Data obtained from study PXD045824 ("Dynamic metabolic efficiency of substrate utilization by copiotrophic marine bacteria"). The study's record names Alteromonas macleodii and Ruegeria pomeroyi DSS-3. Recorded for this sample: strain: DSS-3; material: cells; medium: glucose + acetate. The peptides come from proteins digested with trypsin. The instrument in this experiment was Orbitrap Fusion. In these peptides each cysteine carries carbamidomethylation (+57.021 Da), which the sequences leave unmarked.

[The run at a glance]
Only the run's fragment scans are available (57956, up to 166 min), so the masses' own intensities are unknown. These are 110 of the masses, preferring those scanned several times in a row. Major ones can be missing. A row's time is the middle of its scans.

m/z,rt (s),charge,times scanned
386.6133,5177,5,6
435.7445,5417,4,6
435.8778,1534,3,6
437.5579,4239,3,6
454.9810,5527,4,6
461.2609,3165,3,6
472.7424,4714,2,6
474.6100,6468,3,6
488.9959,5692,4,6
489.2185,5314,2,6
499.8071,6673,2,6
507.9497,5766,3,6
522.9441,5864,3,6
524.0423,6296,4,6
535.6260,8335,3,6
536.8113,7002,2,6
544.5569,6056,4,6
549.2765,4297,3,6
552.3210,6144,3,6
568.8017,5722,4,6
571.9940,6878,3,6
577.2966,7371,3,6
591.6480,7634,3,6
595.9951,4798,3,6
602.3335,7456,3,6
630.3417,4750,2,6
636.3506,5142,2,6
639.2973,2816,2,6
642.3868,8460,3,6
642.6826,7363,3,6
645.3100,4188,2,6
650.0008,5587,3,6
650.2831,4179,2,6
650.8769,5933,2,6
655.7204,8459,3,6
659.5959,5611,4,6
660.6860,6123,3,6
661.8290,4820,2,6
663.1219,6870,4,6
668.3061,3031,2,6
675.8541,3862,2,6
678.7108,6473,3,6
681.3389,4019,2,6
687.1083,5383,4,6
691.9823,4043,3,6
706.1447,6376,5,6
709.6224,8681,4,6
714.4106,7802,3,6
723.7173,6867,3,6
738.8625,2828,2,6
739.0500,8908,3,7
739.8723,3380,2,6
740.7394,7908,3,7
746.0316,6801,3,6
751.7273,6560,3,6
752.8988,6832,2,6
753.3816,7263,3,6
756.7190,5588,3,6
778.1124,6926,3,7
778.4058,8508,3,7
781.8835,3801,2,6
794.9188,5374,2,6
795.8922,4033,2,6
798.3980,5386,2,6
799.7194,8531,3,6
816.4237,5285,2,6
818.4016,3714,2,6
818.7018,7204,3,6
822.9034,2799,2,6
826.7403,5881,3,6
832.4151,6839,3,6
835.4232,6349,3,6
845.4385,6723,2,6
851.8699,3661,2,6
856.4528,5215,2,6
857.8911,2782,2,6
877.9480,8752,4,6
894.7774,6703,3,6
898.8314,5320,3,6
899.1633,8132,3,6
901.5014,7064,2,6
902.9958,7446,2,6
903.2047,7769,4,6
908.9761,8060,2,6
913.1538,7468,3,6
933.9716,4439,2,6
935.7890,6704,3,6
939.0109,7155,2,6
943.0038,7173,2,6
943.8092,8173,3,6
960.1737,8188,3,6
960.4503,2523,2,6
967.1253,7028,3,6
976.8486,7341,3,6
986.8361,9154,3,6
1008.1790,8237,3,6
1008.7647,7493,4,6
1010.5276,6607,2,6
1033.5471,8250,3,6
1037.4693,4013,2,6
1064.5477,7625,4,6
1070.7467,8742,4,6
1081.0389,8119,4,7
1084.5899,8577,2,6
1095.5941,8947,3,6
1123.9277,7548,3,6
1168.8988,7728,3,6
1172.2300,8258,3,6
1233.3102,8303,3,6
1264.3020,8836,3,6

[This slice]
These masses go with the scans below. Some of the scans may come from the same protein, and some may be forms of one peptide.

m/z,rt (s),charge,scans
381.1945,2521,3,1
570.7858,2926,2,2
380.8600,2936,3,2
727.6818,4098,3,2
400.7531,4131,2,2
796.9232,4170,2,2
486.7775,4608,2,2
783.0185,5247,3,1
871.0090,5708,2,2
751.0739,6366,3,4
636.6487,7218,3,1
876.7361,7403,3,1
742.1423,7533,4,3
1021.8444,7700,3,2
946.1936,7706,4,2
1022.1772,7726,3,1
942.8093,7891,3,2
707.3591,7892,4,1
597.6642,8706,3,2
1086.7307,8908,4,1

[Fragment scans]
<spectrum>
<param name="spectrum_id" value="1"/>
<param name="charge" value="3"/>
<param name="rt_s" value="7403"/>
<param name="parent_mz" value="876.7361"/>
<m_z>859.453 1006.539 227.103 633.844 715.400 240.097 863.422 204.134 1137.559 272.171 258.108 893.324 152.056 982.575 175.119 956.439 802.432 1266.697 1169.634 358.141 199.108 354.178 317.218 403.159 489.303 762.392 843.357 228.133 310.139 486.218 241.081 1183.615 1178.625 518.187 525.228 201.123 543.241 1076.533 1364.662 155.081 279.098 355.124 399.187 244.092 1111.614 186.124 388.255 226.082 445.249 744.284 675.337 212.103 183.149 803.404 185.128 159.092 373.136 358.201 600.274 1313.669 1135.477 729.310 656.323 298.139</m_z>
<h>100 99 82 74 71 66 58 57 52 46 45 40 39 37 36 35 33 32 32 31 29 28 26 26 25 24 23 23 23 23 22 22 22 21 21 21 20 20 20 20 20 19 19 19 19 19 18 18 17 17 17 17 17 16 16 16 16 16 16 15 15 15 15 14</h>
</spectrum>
Annotated peaks:
| m/z | ion |
|---|---|
| 859.453 | y9 |
| 715.400 | y7 |
| 240.097 | b2-18 |
| 204.134 | y2 |
| 1137.559 | y11 |
| 258.108 | b2 |
| 893.324 | b7 |
| 802.432 | y8 |
| 358.141 | int PEM |
| 317.218 | y3 |
| 403.159 | b3-18 |
| 489.303 | y5 |
| 486.218 | int LEEN |
| 241.081 | b2-17 |
| 518.187 | b4-18 |
| 355.124 | int EEN-18 |
| 399.187 | int PETA |
| 186.124 | y2-18 |
| 388.255 | y4 |
| 744.284 | b6-18 |
| 373.136 | int EEN |
| 358.201 | y7^2 |
| 729.310 | int PEMLEE |
Assignment: EQYDPEMLEENLMFGSPETAIGK
Posterior probability: 99%
Protein: Bacterial luciferase family protein (SPO2707, Q5LPY9)

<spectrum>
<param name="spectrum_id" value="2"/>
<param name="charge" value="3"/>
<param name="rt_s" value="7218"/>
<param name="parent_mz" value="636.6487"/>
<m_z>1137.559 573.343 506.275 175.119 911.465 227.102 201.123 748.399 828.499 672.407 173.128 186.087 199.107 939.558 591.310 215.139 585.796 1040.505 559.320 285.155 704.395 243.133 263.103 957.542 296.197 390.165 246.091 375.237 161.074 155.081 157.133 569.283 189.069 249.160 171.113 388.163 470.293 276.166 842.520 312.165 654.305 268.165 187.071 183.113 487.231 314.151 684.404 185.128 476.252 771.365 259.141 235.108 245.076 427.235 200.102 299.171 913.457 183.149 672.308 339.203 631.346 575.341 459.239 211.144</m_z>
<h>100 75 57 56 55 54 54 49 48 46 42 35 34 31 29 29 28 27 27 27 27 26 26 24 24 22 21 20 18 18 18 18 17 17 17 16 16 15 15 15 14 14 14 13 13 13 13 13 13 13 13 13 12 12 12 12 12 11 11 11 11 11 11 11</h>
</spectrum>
Annotated peaks:
| m/z | ion |
|---|---|
| 1137.559 | y9 |
| 506.275 | y4 |
| 175.119 | y1 |
| 911.465 | y7 |
| 748.399 | y6 |
| 1040.505 | y8 |
| 285.155 | int VGQ |
| 390.165 | int PEY |
| 246.091 | b3 |
| 375.237 | y3 |
| 161.074 | a2 |
| 569.283 | y9^2 |
| 189.069 | b2 |
| 388.163 | b5 |
| 276.166 | y2 |
| 654.305 | b8-18 |
| 487.231 | b6 |
| 259.141 | y2-17 |
| 200.102 | int GAA |
| 299.171 | int GAAV |
| 672.308 | b8 |
| 459.239 | a6 |
Assignment: GMGAAVGQVPEYIEMVTR
Posterior probability: 99%
Protein: dihydrouracil dehydrogenase (NAD(+)) (SPO1777, Q5LSJ1)

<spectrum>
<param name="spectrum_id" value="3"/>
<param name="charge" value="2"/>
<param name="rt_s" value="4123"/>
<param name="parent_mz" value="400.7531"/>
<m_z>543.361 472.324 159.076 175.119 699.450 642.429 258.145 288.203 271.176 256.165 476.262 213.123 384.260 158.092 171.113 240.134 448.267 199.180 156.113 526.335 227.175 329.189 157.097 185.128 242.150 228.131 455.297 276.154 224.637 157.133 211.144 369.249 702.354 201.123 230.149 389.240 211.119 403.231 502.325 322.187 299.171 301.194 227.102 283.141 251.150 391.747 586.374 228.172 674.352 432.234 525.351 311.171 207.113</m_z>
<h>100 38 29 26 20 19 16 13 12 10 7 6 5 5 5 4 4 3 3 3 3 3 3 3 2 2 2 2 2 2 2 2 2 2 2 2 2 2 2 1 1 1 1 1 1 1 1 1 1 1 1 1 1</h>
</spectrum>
Annotated peaks:
| m/z | ion |
|---|---|
| 543.361 | y5 |
| 472.324 | y4 |
| 159.076 | b2 |
| 175.119 | y1 |
| 699.450 | y7 |
| 642.429 | y6 |
| 258.145 | b3 |
| 288.203 | y2 |
| 271.176 | y2-17 |
| 256.165 | int AAL |
| 384.260 | y3-17 |
| 158.092 | y1-17 |
| 171.113 | int VA |
| 240.134 | b3-18 |
| 199.180 | int LL-28 |
| 526.335 | y5-17 |
| 227.175 | int LL |
| 157.097 | int GV |
| 185.128 | int AL |
| 242.150 | int VAA |
| 455.297 | y4-17 |
| 157.133 | int AL-28 |
| 369.249 | int AALL |
| 230.149 | a3 |
| 299.171 | int GVAA |
| 391.747 | precursor-18^2 |
| 311.171 | b4-18 |
Assignment: TGVAALLR
Posterior probability: 99%
Protein: Acetolactate synthase small subunit (ilvN, Q5LQB4)

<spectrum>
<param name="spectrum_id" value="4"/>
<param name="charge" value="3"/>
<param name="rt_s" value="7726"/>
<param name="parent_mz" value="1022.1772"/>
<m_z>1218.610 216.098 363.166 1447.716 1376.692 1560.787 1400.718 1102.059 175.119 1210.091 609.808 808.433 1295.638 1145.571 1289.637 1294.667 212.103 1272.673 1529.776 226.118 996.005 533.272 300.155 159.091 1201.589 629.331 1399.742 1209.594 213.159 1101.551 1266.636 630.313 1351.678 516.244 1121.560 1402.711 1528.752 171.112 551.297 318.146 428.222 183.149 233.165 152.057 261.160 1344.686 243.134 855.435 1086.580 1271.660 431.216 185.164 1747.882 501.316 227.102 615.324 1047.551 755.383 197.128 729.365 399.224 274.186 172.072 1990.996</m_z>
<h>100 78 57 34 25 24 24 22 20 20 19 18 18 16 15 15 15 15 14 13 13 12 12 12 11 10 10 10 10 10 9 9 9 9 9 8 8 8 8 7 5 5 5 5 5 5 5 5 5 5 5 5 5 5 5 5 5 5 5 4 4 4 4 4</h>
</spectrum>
Annotated peaks:
| m/z | ion |
|---|---|
| 1218.610 | y10 |
| 216.098 | b2 |
| 363.166 | b3 |
| 1447.716 | y13 |
| 1376.692 | y12 |
| 1560.787 | y14 |
| 1102.059 | y19^2 |
| 175.119 | y1 |
| 1210.091 | y21^2 |
| 609.808 | y10^2 |
| 808.433 | y6 |
| 1145.571 | y20^2 |
| 1289.637 | y11 |
| 996.005 | y17^2 |
| 533.272 | b5 |
| 300.155 | int GIE |
| 159.091 | imm. W |
| 1201.589 | y10-17 |
| 629.331 | b6-17 |
| 1266.636 | y22^2 |
| 1351.678 | y24^2 |
| 516.244 | b5-17 |
| 1121.560 | y9 |
| 171.112 | int LG |
| 551.297 | y4 |
| 233.165 | int FL-28 |
| 261.160 | int FL |
| 243.134 | int IE |
| 1271.660 | y11-18 |
| 274.186 | y2 |
| 1990.996 | y17 |
Assignment: TNFLGIESPN[Deamidated]PFWLASAPPTDKEYNVR
Posterior probability: 90%
Protein: dihydrouracil dehydrogenase (NAD(+)) (SPO1777, Q5LSJ1)

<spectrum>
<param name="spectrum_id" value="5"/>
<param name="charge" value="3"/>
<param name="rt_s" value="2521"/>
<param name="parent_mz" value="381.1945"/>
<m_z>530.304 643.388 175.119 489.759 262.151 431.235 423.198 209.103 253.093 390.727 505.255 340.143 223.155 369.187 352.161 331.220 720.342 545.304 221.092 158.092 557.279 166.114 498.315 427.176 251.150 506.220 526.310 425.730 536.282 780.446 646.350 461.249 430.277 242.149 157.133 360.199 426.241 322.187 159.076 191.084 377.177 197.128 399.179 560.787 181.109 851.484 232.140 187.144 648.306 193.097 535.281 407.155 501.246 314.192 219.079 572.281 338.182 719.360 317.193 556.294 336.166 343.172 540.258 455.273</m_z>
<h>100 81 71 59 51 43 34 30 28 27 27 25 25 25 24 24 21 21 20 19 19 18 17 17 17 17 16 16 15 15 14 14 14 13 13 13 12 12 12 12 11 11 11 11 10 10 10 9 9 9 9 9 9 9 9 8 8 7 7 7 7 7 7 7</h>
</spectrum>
Annotated peaks:
| m/z | ion |
|---|---|
| 175.119 | y1 |
| 489.759 | y9^2 |
| 369.187 | y6^2 |
| 331.220 | y2 |
| 720.342 | y6-17 |
| 221.092 | b2 |
| 158.092 | y1-17 |
| 557.279 | y5-17 |
| 166.114 | y2^2 |
| 425.730 | y7^2 |
| 461.249 | y8^2 |
| 242.149 | int GAI |
| 193.097 | a2 |
| 407.155 | int YGAD |
| 314.192 | y2-17 |
| 719.360 | y6-18 |
| 556.294 | y5-18 |
| 343.172 | int ADR |
Assignment: YGAIYGADRR
Posterior probability: 99%
Protein: dihydrouracil dehydrogenase (NAD(+)) (SPO1777, Q5LSJ1)
Looks chimeric with: ASMAHIVAQGR, charge 3, m/z 380.87; its peaks: b2 159.076, y2 232.140, y3 360.199, y4 431.235, y5 530.304, y6 643.388, y7 780.446, y8 851.484

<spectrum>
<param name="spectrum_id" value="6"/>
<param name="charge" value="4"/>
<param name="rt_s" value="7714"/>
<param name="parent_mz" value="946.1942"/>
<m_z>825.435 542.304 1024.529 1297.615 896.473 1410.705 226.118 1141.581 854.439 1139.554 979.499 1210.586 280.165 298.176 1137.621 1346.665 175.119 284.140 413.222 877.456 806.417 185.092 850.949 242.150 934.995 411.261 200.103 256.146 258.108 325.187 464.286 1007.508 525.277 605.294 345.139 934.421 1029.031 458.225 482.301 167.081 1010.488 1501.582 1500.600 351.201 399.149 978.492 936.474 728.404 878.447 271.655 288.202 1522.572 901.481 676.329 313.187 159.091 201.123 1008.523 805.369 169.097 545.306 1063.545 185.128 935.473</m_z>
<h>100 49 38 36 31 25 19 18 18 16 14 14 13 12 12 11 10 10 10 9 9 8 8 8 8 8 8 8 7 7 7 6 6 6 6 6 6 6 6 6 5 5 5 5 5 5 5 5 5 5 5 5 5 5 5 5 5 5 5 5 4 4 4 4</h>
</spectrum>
Annotated peaks: none
Assignment: unknown
Some peaks fit a peptide that may have been co-isolated: IAPSILSADFANFGAEIR, charge 2, m/z 946.50; its peaks: y1 175.119, b2 185.128, y2 288.202, b5 482.301, y5 545.306, y7 806.417, y8 877.456, y10 1139.554, y11 1210.586, y12 1297.615, y13 1410.705

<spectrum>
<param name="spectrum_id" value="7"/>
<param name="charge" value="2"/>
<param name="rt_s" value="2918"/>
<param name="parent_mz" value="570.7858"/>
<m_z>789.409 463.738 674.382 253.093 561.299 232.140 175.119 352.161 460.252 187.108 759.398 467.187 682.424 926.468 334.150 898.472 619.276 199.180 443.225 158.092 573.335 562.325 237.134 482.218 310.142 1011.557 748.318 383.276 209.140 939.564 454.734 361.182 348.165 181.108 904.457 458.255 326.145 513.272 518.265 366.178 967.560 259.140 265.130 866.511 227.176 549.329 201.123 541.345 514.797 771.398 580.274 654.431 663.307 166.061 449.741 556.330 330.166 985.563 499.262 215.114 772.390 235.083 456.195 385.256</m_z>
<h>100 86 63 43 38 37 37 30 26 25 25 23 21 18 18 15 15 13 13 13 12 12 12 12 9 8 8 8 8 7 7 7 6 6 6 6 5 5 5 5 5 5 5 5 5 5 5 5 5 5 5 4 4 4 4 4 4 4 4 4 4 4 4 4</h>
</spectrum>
Annotated peaks:
| m/z | ion |
|---|---|
| 789.409 | y7 |
| 463.738 | y8^2 |
| 674.382 | y6 |
| 253.093 | int HD |
| 561.299 | y5 |
| 232.140 | y2 |
| 175.119 | y1 |
| 352.161 | b3 |
| 460.252 | y4 |
| 187.108 | a2 |
| 467.187 | b4 |
| 926.468 | y8 |
| 334.150 | b3-18 |
| 443.225 | y4-17 |
| 158.092 | y1-17 |
| 237.134 | int VH |
| 209.140 | int VH-28 |
| 454.734 | y8-18^2 |
| 361.182 | y3 |
| 513.272 | y9^2 |
| 366.178 | int HDL |
| 201.123 | int TV |
| 771.398 | y7-18 |
| 580.274 | b5 |
| 663.307 | b6-18 |
| 330.166 | int DLT |
| 215.114 | y2-17 |
| 772.390 | y7-17 |
Assignment: DVHDLTVEGR
Posterior probability: 99%
Protein: Acetolactate synthase small subunit (ilvN, Q5LQB4)
Looks chimeric with: ILRGEIPSTR, charge 2, m/z 571.34; its peaks: b2 227.176, b3 383.276, y5 573.335, b6 682.424, y7 759.398, b8 866.511, b9 967.560

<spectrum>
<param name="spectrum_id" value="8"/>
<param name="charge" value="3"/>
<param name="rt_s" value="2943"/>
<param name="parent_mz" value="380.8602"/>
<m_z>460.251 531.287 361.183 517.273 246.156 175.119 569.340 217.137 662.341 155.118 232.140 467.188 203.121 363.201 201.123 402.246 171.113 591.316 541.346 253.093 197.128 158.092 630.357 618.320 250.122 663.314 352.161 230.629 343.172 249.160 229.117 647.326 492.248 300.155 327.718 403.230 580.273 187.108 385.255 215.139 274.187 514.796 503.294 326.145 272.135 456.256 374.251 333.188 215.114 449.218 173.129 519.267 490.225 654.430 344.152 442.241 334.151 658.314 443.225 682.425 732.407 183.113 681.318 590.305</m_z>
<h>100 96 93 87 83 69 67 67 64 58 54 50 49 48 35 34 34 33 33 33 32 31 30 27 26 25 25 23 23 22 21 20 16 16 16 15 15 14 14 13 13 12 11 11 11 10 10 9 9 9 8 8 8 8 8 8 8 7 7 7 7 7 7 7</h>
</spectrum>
The same neutral mass as scan 7, in a different charge state and at about the same time. Recurring here: scan 7's b3, b4, b5, y1, y2, y3 and y4.
Annotated peaks:
| m/z | ion |
|---|---|
| 460.251 | y4 |
| 361.183 | y3 |
| 175.119 | y1 |
| 232.140 | y2 |
| 467.188 | b4 |
| 158.092 | y1-17 |
| 663.314 | b6-18 |
| 352.161 | b3 |
| 230.629 | y4^2 |
| 343.172 | y3-18 |
| 580.273 | b5 |
| 187.108 | a2 |
| 215.114 | y2-17 |
| 344.152 | y3-17 |
| 442.241 | y4-18 |
| 334.151 | b3-18 |
| 443.225 | y4-17 |
| 681.318 | b6 |
Assignment: DVHDLTVEGR
Posterior probability: 99%
Protein: Acetolactate synthase small subunit (ilvN, Q5LQB4)

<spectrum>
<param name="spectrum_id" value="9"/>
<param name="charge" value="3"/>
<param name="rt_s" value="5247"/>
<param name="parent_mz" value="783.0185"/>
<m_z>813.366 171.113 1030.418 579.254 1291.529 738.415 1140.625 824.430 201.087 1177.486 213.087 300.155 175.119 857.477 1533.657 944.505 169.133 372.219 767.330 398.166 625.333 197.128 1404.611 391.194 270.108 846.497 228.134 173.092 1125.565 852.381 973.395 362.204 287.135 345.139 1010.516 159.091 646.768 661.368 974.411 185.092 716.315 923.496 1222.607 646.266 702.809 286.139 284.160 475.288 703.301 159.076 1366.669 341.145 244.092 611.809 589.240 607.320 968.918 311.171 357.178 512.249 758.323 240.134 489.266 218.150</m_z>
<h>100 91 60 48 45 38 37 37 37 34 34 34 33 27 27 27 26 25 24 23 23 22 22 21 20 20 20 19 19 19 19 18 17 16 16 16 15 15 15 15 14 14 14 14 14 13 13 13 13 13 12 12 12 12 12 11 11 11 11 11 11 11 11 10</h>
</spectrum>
Annotated peaks:
| m/z | ion |
|---|---|
| 813.366 | y7 |
| 171.113 | b2 |
| 1030.418 | y9 |
| 579.254 | y5 |
| 1291.529 | y11 |
| 1177.486 | y10 |
| 300.155 | b3 |
| 175.119 | y1 |
| 1533.657 | y13 |
| 767.330 | y13^2 |
| 1404.611 | y12 |
| 391.194 | y3 |
| 228.134 | int LN |
| 852.381 | y15^2 |
| 973.395 | y8 |
| 287.135 | y2-17 |
| 646.768 | y11^2 13C |
| 716.315 | y6 |
| 646.266 | y11^2 |
| 702.809 | y12^2 |
| 286.139 | int DGI |
| 159.076 | int TG |
| 244.092 | int GAD |
| 357.178 | int ELN |
| 758.323 | y13-18^2 |
Assignment: VAETGADGIELNFGCPHGMSER
Posterior probability: 99%
Protein: dihydrouracil dehydrogenase (NAD(+)) (SPO1777, Q5LSJ1)
Looks chimeric with: AESGPDSVYWLGSAK, charge 2, m/z 783.87; its peaks: b2 201.087, y2 218.150, b4 345.139, y4 362.204, y5 475.288, y6 661.368, y7 824.430, y8 923.496, y11 1222.607, y13 1366.669

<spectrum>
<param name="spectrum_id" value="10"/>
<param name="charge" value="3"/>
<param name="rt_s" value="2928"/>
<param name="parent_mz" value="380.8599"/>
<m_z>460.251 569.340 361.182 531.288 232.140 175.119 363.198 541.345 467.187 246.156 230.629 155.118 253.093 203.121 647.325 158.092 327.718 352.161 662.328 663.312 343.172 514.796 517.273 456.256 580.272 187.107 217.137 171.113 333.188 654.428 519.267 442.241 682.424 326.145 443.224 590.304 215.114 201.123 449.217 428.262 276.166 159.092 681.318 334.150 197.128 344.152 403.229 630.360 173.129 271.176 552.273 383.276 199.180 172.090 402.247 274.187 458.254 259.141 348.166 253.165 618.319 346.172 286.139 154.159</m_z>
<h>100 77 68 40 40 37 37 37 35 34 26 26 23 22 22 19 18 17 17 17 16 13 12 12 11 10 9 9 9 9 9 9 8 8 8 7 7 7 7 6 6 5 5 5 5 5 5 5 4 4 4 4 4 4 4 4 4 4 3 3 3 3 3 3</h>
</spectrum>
Same neutral mass as scan 7, at another charge and at about the same time. The peaks in common include that scan's b3, b4, b5, y1, y2, y3 and y4.
Annotated peaks:
| m/z | ion |
|---|---|
| 460.251 | y4 |
| 361.182 | y3 |
| 232.140 | y2 |
| 175.119 | y1 |
| 467.187 | b4 |
| 230.629 | y4^2 |
| 253.093 | int HD |
| 158.092 | y1-17 |
| 352.161 | b3 |
| 663.312 | b6-18 |
| 343.172 | y3-18 |
| 580.272 | b5 |
| 187.107 | a2 |
| 442.241 | y4-18 |
| 443.224 | y4-17 |
| 215.114 | y2-17 |
| 201.123 | int TV |
| 681.318 | b6 |
| 334.150 | b3-18 |
| 344.152 | y3-17 |
| 173.129 | int TV-28 |
| 552.273 | a5 |
| 172.090 | y3-18^2 |
| 286.139 | int VEG |
Assignment: DVHDLTVEGR
Posterior probability: 99%
Protein: Acetolactate synthase small subunit (ilvN, Q5LQB4)
Looks chimeric with: ILRGEIPSTR, charge 3, m/z 381.23; its peaks: y2 276.166, y3 363.198, b3 383.276, b5 569.340, b6 682.424

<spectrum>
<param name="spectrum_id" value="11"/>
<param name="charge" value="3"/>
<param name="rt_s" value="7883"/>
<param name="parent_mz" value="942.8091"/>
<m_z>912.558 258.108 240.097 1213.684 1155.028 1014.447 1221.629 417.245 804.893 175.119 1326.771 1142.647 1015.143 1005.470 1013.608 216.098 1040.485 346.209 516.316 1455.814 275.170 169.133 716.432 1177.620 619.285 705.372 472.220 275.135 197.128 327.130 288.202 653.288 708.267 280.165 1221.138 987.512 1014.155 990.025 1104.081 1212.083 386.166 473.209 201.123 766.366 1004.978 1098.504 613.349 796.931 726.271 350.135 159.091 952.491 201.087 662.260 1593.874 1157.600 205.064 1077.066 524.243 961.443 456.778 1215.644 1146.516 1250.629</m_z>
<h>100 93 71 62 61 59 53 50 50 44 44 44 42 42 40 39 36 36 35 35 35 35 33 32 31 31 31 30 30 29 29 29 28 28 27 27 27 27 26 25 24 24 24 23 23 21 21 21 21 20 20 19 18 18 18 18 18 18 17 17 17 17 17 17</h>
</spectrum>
Annotated peaks:
| m/z | ion |
|---|---|
| 912.558 | y10 |
| 258.108 | b3 |
| 240.097 | b3-18 |
| 1213.684 | y13 |
| 417.245 | y5 |
| 1326.771 | y14 |
| 1142.647 | y12 |
| 1013.608 | y11 |
| 216.098 | int QS |
| 346.209 | y4 |
| 516.316 | y6 |
| 1455.814 | y15 |
| 275.170 | y3 |
| 169.133 | int PV-28 |
| 716.432 | y8 |
| 1177.620 | y23^2 |
| 197.128 | int PV |
| 1221.138 | y24^2 |
| 990.025 | y20^2 |
| 1104.081 | y22^2 |
| 386.166 | b4 |
| 201.123 | y2-17 |
| 796.931 | y16^2 |
| 350.135 | int SFD |
| 201.087 | int AE |
| 456.778 | y10^2 |
Assignment: GAEQSFDISADLHELAETPVTVVAAGAK
Posterior probability: 99%
Protein: Pseudouridine-5'-phosphate glycosidase (psuG, Q5LRR4)

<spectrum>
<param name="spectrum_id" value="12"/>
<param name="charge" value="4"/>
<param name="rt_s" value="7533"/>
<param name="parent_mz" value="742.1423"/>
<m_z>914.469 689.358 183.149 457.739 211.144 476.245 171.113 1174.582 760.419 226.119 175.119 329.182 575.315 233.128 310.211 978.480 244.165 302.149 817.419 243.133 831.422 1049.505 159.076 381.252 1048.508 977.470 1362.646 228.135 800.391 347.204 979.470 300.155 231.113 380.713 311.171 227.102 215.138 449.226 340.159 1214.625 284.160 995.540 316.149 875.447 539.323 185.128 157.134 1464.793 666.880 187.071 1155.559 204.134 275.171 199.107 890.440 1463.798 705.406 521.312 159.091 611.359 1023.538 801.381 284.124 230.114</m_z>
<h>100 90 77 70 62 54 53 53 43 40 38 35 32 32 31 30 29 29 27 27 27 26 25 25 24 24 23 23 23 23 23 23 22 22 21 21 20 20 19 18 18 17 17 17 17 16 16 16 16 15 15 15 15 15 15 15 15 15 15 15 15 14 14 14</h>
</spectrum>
Annotated peaks:
| m/z | ion |
|---|---|
| 914.469 | y8 |
| 689.358 | y6 |
| 183.149 | int PI-28 |
| 457.739 | y8^2 |
| 211.144 | int PI |
| 476.245 | y4 |
| 171.113 | b2 |
| 1174.582 | y10 |
| 226.119 | int PQ |
| 175.119 | y1 |
| 329.182 | b4 |
| 575.315 | y5 |
| 310.211 | int PIV |
| 817.419 | y7 |
| 243.133 | int LE |
| 159.076 | int GT |
| 381.252 | int PIVA |
| 1362.646 | y12 |
| 228.135 | b3 |
| 800.391 | y7-17 |
| 347.204 | y3 |
| 311.171 | b4-18 |
| 215.138 | int TI |
| 449.226 | y8-17^2 |
| 340.159 | int PQN |
| 539.323 | b6 |
| 185.128 | int AL |
| 157.134 | int AL-28 |
| 199.107 | int TP |
| 521.312 | b6-18 |
| 230.114 | y4-17^2 |
Assignment: VAGTPIVALESTIITHGMPYPQNVETAR
Posterior probability: 90%
Protein: Pseudouridine-5'-phosphate glycosidase (psuG, Q5LRR4)

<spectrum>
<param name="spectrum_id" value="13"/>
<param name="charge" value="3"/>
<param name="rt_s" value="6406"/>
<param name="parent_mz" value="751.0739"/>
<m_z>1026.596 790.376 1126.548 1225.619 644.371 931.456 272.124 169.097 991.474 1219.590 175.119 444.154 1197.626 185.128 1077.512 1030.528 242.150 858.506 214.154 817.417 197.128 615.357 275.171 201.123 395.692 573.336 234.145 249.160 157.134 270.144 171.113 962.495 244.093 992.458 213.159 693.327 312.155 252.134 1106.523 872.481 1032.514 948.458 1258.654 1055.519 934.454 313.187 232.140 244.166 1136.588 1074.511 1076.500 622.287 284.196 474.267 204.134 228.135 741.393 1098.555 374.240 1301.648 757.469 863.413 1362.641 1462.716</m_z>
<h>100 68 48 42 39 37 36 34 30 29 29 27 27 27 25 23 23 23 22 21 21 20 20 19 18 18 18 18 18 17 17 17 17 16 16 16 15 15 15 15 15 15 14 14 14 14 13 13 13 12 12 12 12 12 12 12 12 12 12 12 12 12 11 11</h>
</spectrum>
Annotated peaks:
| m/z | ion |
|---|---|
| 1026.596 | y10 |
| 1126.548 | b11 |
| 1225.619 | b12 |
| 644.371 | y6 |
| 175.119 | y1 |
| 1197.626 | a12 |
| 1030.528 | b21-17^2 |
| 858.506 | y8 |
| 573.336 | y5 |
| 270.144 | int PAT |
| 171.113 | b2 |
| 244.093 | int DAG |
| 252.134 | int PAT-18 |
| 1055.519 | b10 |
| 232.140 | y2 |
| 284.196 | int IAV |
| 474.267 | y4 |
| 228.135 | int GAV |
| 1098.555 | a11 |
Assignment: AVEQDIRDAGAVPATIAVIEGR
Posterior probability: 99%
Protein: Pseudouridine-5'-phosphate glycosidase (psuG, Q5LRR4)
Looks chimeric with: VGDLEFRLCELEPACDISK, charge 3, m/z 751.03; its peaks: y2 234.145, b3 272.124, y5 622.287, y6 693.327, y7 790.376, b7 817.417

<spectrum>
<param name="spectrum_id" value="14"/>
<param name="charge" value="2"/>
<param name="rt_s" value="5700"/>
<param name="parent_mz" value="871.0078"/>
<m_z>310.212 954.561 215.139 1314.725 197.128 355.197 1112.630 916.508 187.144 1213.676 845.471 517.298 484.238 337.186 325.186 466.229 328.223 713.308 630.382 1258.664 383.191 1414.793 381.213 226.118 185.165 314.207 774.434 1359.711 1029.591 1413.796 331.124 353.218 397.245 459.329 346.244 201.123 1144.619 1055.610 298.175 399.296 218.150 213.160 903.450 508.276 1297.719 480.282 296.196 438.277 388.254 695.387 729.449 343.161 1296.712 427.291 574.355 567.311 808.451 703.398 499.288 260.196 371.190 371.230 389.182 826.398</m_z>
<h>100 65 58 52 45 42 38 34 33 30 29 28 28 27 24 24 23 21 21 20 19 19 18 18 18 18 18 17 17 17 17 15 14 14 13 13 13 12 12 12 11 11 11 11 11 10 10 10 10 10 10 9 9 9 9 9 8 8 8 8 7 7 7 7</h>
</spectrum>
Annotated peaks:
| m/z | ion |
|---|---|
| 310.212 | b3-18 |
| 954.561 | y8 |
| 215.139 | b2 |
| 1314.725 | y12 |
| 197.128 | b2-18 |
| 1112.630 | y10 |
| 187.144 | a2 |
| 1213.676 | y11 |
| 517.298 | y4 |
| 325.186 | int PQV |
| 328.223 | b3 |
| 630.382 | y5 |
| 1414.793 | y13 13C |
| 226.118 | int PQ |
| 185.165 | int IV-28 |
| 314.207 | int TIV |
| 1413.796 | y13 |
| 201.123 | int VT |
| 1055.610 | y9 |
| 399.296 | a4 |
| 213.160 | int IV |
| 1297.719 | y12-18 13C |
| 296.196 | int TIV-18 |
| 388.254 | y3 |
| 729.449 | y6 |
| 1296.712 | y12-18 |
| 427.291 | b4 |
| 567.311 | int PQVIE |
| 499.288 | y4-18 |
| 260.196 | y2 |
| 371.190 | int IEQ |
| 371.230 | y3-17 |
Assignment: ITIVTTGTPQVIEQIK
Posterior probability: 99%
Protein: Acetolactate synthase small subunit (ilvN, Q5LQB4)

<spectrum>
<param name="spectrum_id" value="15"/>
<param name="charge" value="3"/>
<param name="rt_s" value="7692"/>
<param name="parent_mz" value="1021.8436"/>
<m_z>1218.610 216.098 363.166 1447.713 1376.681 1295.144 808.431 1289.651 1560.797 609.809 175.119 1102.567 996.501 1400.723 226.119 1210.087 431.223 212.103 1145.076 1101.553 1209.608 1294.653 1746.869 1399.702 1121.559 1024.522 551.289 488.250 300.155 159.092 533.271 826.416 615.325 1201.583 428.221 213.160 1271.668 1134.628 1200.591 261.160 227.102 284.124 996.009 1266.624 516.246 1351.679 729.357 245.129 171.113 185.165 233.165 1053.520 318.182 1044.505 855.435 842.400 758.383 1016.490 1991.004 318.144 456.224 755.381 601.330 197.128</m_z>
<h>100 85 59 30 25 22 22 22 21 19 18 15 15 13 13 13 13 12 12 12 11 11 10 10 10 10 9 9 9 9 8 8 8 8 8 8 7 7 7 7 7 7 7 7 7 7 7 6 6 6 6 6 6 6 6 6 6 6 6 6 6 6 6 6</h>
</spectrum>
Compared with scan 4, the neutral mass is about 1.00 Da lighter. Recurring here: scan 4's y10, y10^2, y11, y12, y13, y14, y17 and y17^2. Shifted by that mass, divided by the ion's charge: scan 4's y19^2 to 1101.553, y20^2 to 1145.076.
Annotated peaks:
| m/z | ion |
|---|---|
| 1218.610 | y10 |
| 216.098 | b2 |
| 363.166 | b3 |
| 1447.713 | y13 |
| 1376.681 | y12 |
| 1295.144 | y23^2 13C |
| 808.431 | y6 |
| 1289.651 | y11 |
| 1560.797 | y14 |
| 609.809 | y10^2 |
| 175.119 | y1 |
| 212.103 | int PN |
| 1145.076 | y20^2 |
| 1101.553 | y19^2 |
| 1294.653 | y23^2 |
| 1746.869 | y15 |
| 1121.559 | y9 |
| 551.289 | y4 |
| 300.155 | int GIE |
| 159.092 | imm. W |
| 533.271 | b5 |
| 615.325 | int PFWLA |
| 1201.583 | y10-17 |
| 1200.591 | y10-18 |
| 261.160 | int FL |
| 996.009 | y17^2 |
| 516.246 | b5-17 |
| 245.129 | int PF |
| 171.113 | int LG |
| 233.165 | int FL-28 |
| 318.182 | int FLG |
| 1044.505 | y18-17^2 |
| 1991.004 | y17 |
| 456.224 | int PNPF |
Assignment: TNFLGIESPNPFWLASAPPTDKEYNVR
Posterior probability: 99%
Protein: dihydrouracil dehydrogenase (NAD(+)) (SPO1777, Q5LSJ1)

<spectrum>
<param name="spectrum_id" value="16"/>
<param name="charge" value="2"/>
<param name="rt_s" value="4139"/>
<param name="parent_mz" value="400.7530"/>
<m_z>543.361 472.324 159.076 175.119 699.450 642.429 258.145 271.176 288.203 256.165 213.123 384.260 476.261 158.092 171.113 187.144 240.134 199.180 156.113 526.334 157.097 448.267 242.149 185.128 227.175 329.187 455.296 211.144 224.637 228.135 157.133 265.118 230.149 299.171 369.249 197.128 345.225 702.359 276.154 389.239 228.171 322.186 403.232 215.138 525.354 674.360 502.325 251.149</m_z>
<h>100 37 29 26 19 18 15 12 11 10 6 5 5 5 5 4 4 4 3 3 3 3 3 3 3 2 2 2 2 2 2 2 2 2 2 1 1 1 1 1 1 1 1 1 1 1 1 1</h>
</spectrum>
The same precursor as scan 3 and at about the same time. Shared peaks include that scan's b2, b3, y1, y2, y4, y5, y6 and y7.
Annotated peaks:
| m/z | ion |
|---|---|
| 543.361 | y5 |
| 472.324 | y4 |
| 159.076 | b2 |
| 175.119 | y1 |
| 699.450 | y7 |
| 642.429 | y6 |
| 258.145 | b3 |
| 271.176 | y2-17 |
| 288.203 | y2 |
| 256.165 | int AAL |
| 384.260 | y3-17 |
| 158.092 | y1-17 |
| 171.113 | int VA |
| 240.134 | b3-18 |
| 199.180 | int LL-28 |
| 526.334 | y5-17 |
| 157.097 | int GV |
| 242.149 | int VAA |
| 185.128 | int AL |
| 227.175 | int LL |
| 455.296 | y4-17 |
| 228.135 | int GVA |
| 157.133 | int AL-28 |
| 230.149 | a3 |
| 299.171 | int GVAA |
| 369.249 | int AALL |
Assignment: TGVAALLR
Posterior probability: 99%
Protein: Acetolactate synthase small subunit (ilvN, Q5LQB4)

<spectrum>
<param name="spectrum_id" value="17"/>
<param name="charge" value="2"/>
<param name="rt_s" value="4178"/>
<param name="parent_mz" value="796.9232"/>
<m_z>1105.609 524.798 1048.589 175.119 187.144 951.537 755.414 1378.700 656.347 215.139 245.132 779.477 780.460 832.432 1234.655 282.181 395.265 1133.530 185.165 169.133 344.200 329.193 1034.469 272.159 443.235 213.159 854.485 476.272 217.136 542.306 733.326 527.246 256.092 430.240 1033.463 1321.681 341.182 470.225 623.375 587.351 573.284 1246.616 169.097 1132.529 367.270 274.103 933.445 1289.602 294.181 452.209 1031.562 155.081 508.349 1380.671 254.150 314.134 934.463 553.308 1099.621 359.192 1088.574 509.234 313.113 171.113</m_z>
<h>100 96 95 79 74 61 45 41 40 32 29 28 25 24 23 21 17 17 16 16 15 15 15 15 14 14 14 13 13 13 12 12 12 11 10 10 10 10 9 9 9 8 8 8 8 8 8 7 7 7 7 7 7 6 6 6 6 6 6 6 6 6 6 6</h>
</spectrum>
Annotated peaks:
| m/z | ion |
|---|---|
| 1105.609 | y11 |
| 524.798 | y10^2 |
| 1048.589 | y10 |
| 175.119 | y1 |
| 187.144 | a2 |
| 951.537 | y9 |
| 755.414 | y7 |
| 1378.700 | y14 |
| 656.347 | y6 |
| 215.139 | b2 |
| 1234.655 | y12 |
| 329.193 | y3 |
| 272.159 | b3 |
| 443.235 | y4 |
| 854.485 | y8 |
| 476.272 | y9^2 |
| 542.306 | y5 |
| 527.246 | b6-18 |
| 256.092 | int GSE-18 |
| 1321.681 | b14 |
| 341.182 | b4-18 |
| 470.225 | b5-18 |
| 274.103 | int GSE |
| 294.181 | int PPV |
| 1031.562 | y10-17 |
| 155.081 | int GP |
| 254.150 | b3-18 |
| 553.308 | y11^2 |
| 359.192 | b4 |
| 1088.574 | y11-17 |
| 171.113 | int LG |
Assignment: TLGSEGPPVVNVNGPR
Posterior probability: 99%
Protein: dihydrouracil dehydrogenase (NAD(+)) (SPO1777, Q5LSJ1)

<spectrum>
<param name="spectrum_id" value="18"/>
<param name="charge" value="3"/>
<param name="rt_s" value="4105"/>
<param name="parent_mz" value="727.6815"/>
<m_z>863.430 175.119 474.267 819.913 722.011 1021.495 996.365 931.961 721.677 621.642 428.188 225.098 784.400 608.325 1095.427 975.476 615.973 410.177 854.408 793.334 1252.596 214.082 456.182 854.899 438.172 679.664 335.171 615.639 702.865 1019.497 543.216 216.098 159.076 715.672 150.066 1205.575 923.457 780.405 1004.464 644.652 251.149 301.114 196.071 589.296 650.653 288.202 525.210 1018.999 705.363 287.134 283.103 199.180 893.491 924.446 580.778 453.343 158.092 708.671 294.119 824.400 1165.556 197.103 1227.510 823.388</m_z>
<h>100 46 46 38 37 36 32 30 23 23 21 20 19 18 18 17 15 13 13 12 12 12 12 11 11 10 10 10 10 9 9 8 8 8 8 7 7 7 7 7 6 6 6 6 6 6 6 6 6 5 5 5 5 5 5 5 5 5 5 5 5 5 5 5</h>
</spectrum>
Annotated peaks:
| m/z | ion |
|---|---|
| 863.430 | y15^2 |
| 175.119 | y1 |
| 474.267 | y4 |
| 819.913 | y14^2 |
| 722.011 | precursor-17^3 |
| 1021.495 | y9 |
| 931.961 | y16^2 |
| 721.677 | precursor-18^3 |
| 428.188 | a5 |
| 225.098 | int SH |
| 784.400 | y13^2 |
| 975.476 | y17^2 |
| 214.082 | b3-18 |
| 456.182 | b5 |
| 438.172 | b5-18 |
| 679.664 | y18^3 |
| 702.865 | y12^2 |
| 1019.497 | y18^2 13C |
| 543.216 | b6 |
| 159.076 | int SA |
| 923.457 | y16-17^2 |
| 1004.464 | y9-17 |
| 301.114 | b4-18 |
| 589.296 | y5 |
| 650.653 | y17^3 |
| 525.210 | b6-18 |
| 1018.999 | y18^2 |
| 287.134 | y2-17 |
| 924.446 | y8 |
| 580.778 | b11^2 |
| 158.092 | y1-17 |
| 708.671 | y19^3 |
| 197.103 | int SH-28 |
| 823.388 | y7 |
Assignment: GSSSHSAYNLRPTFSDVAER
Posterior probability: 99%
Protein: Acetolactate synthase small subunit (ilvN, Q5LQB4)

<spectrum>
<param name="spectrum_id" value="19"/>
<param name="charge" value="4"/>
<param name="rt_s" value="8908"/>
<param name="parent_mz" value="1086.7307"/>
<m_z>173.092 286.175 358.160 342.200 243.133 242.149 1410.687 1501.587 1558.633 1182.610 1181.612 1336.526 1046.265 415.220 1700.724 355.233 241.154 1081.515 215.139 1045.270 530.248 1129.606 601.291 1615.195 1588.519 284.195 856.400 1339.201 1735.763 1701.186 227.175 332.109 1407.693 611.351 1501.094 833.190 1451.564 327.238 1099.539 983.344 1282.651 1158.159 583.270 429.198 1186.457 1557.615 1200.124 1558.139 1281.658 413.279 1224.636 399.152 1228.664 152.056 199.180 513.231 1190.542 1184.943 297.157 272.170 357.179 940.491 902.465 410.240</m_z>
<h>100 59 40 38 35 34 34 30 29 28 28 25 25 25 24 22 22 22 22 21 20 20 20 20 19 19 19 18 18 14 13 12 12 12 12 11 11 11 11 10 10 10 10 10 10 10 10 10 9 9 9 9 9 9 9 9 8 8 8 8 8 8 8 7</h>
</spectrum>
Annotated peaks: none
Assignment: none found

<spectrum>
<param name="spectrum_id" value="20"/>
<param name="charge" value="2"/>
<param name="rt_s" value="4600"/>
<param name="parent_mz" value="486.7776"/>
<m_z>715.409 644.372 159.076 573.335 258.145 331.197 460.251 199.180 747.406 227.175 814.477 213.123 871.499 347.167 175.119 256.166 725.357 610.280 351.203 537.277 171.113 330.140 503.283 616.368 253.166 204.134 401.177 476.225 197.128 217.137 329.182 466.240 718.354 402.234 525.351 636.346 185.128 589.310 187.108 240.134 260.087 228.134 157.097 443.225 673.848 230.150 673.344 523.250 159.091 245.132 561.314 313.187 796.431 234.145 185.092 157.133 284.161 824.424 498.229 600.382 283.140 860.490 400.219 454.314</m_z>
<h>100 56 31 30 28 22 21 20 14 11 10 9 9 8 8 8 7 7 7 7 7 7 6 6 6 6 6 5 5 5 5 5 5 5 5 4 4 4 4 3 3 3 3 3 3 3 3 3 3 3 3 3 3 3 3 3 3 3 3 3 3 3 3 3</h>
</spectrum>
Compared with scan 3, the neutral mass is about 172.05 Da heavier. The peaks in common include that scan's b2 and b3. Shifted by that mass: that scan's y1 to 347.167 (y3 here), y2 to 460.251 (y4 here), y4 to 644.372 (y6 here), y5 to 715.409 (y7 here), y6 to 814.477 (y8 here).
Annotated peaks:
| m/z | ion |
|---|---|
| 715.409 | y7 |
| 644.372 | y6 |
| 159.076 | b2 |
| 573.335 | y5 |
| 258.145 | b3 |
| 460.251 | y4 |
| 199.180 | int LL-28 |
| 227.175 | int LL |
| 814.477 | y8 |
| 871.499 | y9 |
| 347.167 | y3 |
| 256.166 | int AAL |
| 171.113 | int VA |
| 330.140 | y3-17 |
| 329.182 | b4 |
| 185.128 | int AL |
| 240.134 | b3-18 |
| 228.134 | int GVA |
| 157.097 | int GV |
| 443.225 | y4-17 |
| 230.150 | a3 |
| 157.133 | int AL-28 |
| 400.219 | b5 |
| 454.314 | int ALLR |
Assignment: TGVAALLRGD
Posterior probability: 99%
Protein: Acetolactate synthase small subunit (ilvN, Q5LQB4)
Looks chimeric with: REDPVAGVVAFSGR, charge 3, m/z 487.26; its peaks: y1 175.119, b3 401.177, y4 466.240, b4 498.229, y5 537.277, y6 636.346, b7 725.357, b8 824.424

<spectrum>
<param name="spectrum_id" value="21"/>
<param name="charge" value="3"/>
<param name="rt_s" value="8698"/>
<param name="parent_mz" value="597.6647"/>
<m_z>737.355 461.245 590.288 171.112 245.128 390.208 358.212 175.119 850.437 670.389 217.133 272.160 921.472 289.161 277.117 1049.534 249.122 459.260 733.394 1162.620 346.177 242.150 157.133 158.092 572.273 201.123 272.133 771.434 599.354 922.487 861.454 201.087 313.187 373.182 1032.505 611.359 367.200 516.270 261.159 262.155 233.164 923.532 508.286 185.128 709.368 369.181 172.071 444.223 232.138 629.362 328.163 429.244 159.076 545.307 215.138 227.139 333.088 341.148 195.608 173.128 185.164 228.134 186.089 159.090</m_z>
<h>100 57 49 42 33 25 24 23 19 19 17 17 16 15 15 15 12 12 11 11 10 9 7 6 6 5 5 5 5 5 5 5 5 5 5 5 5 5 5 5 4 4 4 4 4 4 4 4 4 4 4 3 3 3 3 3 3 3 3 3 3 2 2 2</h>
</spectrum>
Annotated peaks:
| m/z | ion |
|---|---|
| 737.355 | y7 |
| 461.245 | y5 |
| 590.288 | y6 |
| 171.112 | b2 |
| 245.128 | int PF |
| 390.208 | y4 |
| 358.212 | int PFL |
| 175.119 | y1 |
| 850.437 | y8 |
| 670.389 | int PFLLQA |
| 217.133 | int PF-28 |
| 272.160 | b3 |
| 921.472 | y9 |
| 289.161 | y3 |
| 277.117 | int FE |
| 1049.534 | y10 |
| 249.122 | int FE-28 |
| 459.260 | int TPFL |
| 1162.620 | y11 |
| 346.177 | int TPF |
| 242.150 | int LQ |
| 157.133 | int AI-28 |
| 158.092 | y1-17 |
| 572.273 | y6-18 |
| 201.123 | int VT |
| 272.133 | y3-17 |
| 599.354 | int PFLLQ |
| 201.087 | int EA |
| 313.187 | int LQA |
| 373.182 | y4-17 |
| 1032.505 | y10-17 |
| 611.359 | b6-18 |
| 516.270 | y10-18^2 |
| 261.159 | int FL |
| 233.164 | int FL-28 |
| 923.532 | b9-18 |
| 185.128 | int AI |
| 369.181 | y7^2 |
| 444.223 | y5-17 |
| 232.138 | y2 |
| 629.362 | b6 |
| 328.163 | int TPF-18 |
| 159.076 | int TG |
| 195.608 | y4^2 |
| 173.128 | int VT-28 |
Assignment: AVTPFLLQAIFEATGGR
Posterior probability: 99%
Protein: Pseudouridine-5'-phosphate glycosidase (psuG, Q5LRR4)

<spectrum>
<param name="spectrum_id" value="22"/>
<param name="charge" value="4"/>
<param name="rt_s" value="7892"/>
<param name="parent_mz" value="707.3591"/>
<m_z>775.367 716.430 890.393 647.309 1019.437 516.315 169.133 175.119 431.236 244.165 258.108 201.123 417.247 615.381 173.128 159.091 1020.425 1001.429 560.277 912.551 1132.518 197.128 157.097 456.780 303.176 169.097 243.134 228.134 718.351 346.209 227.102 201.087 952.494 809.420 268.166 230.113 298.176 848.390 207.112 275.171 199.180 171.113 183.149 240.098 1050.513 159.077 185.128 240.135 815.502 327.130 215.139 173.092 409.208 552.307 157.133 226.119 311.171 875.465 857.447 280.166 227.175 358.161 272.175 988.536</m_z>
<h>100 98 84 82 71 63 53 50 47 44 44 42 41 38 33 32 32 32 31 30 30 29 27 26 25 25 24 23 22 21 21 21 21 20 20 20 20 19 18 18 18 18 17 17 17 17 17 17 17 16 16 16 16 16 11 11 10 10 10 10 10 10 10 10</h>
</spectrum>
Same neutral mass as scan 11, at another charge and at about the same time. Shared peaks include that scan's b3, y3, y4, y5, y6, y8, y10 and y10^2.
Annotated peaks:
| m/z | ion |
|---|---|
| 716.430 | y8 |
| 516.315 | y6 |
| 258.108 | b3 |
| 201.123 | y2-17 |
| 417.247 | y5 |
| 615.381 | y7 |
| 912.551 | y10 |
| 456.780 | y10^2 |
| 346.209 | y4 |
| 230.113 | a3 |
| 298.176 | int TPV |
| 848.390 | b8 |
| 275.171 | y3 |
| 240.098 | b3-18 |
| 815.502 | y9 |
| 280.166 | int TPV-18 |
Assignment: GAEQSFDISADLHELAETPVTVVAAGAK
Posterior probability: 90%
Protein: Pseudouridine-5'-phosphate glycosidase (psuG, Q5LRR4)

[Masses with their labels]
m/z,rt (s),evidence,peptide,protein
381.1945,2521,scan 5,YGAIYGADRR,dihydrouracil dehydrogenase (NAD(+)) (Q5LSJ1)
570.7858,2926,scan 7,DVHDLTVEGR,ilvN
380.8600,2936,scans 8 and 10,DVHDLTVEGR,ilvN
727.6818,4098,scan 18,GSSSHSAYNLRPTFSDVAER,ilvN
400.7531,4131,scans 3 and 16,TGVAALLR,ilvN
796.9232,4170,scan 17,TLGSEGPPVVNVNGPR,dihydrouracil dehydrogenase (NAD(+)) (Q5LSJ1)
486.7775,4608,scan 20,TGVAALLRGD,ilvN
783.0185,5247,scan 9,VAETGADGIELNFGCPHGMSER,dihydrouracil dehydrogenase (NAD(+)) (Q5LSJ1)
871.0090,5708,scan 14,ITIVTTGTPQVIEQIK,ilvN
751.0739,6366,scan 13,AVEQDIRDAGAVPATIAVIEGR,psuG
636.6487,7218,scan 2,GMGAAVGQVPEYIEMVTR,dihydrouracil dehydrogenase (NAD(+)) (Q5LSJ1)
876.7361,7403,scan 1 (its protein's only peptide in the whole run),EQYDPEMLEENLMFGSPETAIGK,Bacterial luciferase family protein (Q5LPY9) (rests on one peptide)
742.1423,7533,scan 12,VAGTPIVALESTIITHGMPYPQNVETAR,psuG
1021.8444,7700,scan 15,TNFLGIESPNPFWLASAPPTDKEYNVR,dihydrouracil dehydrogenase (NAD(+)) (Q5LSJ1)
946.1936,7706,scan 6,unlabelled,-
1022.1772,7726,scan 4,TNFLGIESPN[Deamidated]PFWLASAPPTDKEYNVR,dihydrouracil dehydrogenase (NAD(+)) (Q5LSJ1)
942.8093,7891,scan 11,GAEQSFDISADLHELAETPVTVVAAGAK,psuG
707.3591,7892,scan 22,GAEQSFDISADLHELAETPVTVVAAGAK,psuG
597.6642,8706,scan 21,AVTPFLLQAIFEATGGR,psuG
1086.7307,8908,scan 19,unlabelled,-

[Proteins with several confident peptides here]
- Scans 2, 4, 5, 9, 15 and 17: 5 peptides of dihydrouracil dehydrogenase (NAD(+)) (SPO1777, Q5LSJ1). These scans cover residues 6-32, 46-71 and 125-164 of its 434 residues.
- Scans 3, 7, 8, 10, 14, 16, 18 and 20: 5 peptides of Acetolactate synthase small subunit (ilvN, Q5LQB4). These scans cover residues 9-28, 73-88, 99-108 and 177-186 of its 186 residues.
- Scans 11, 12, 13, 21 and 22: 4 peptides of Pseudouridine-5'-phosphate glycosidase (psuG, Q5LRR4). These scans cover residues 15-64, 131-158 and 260-276 of its 304 residues.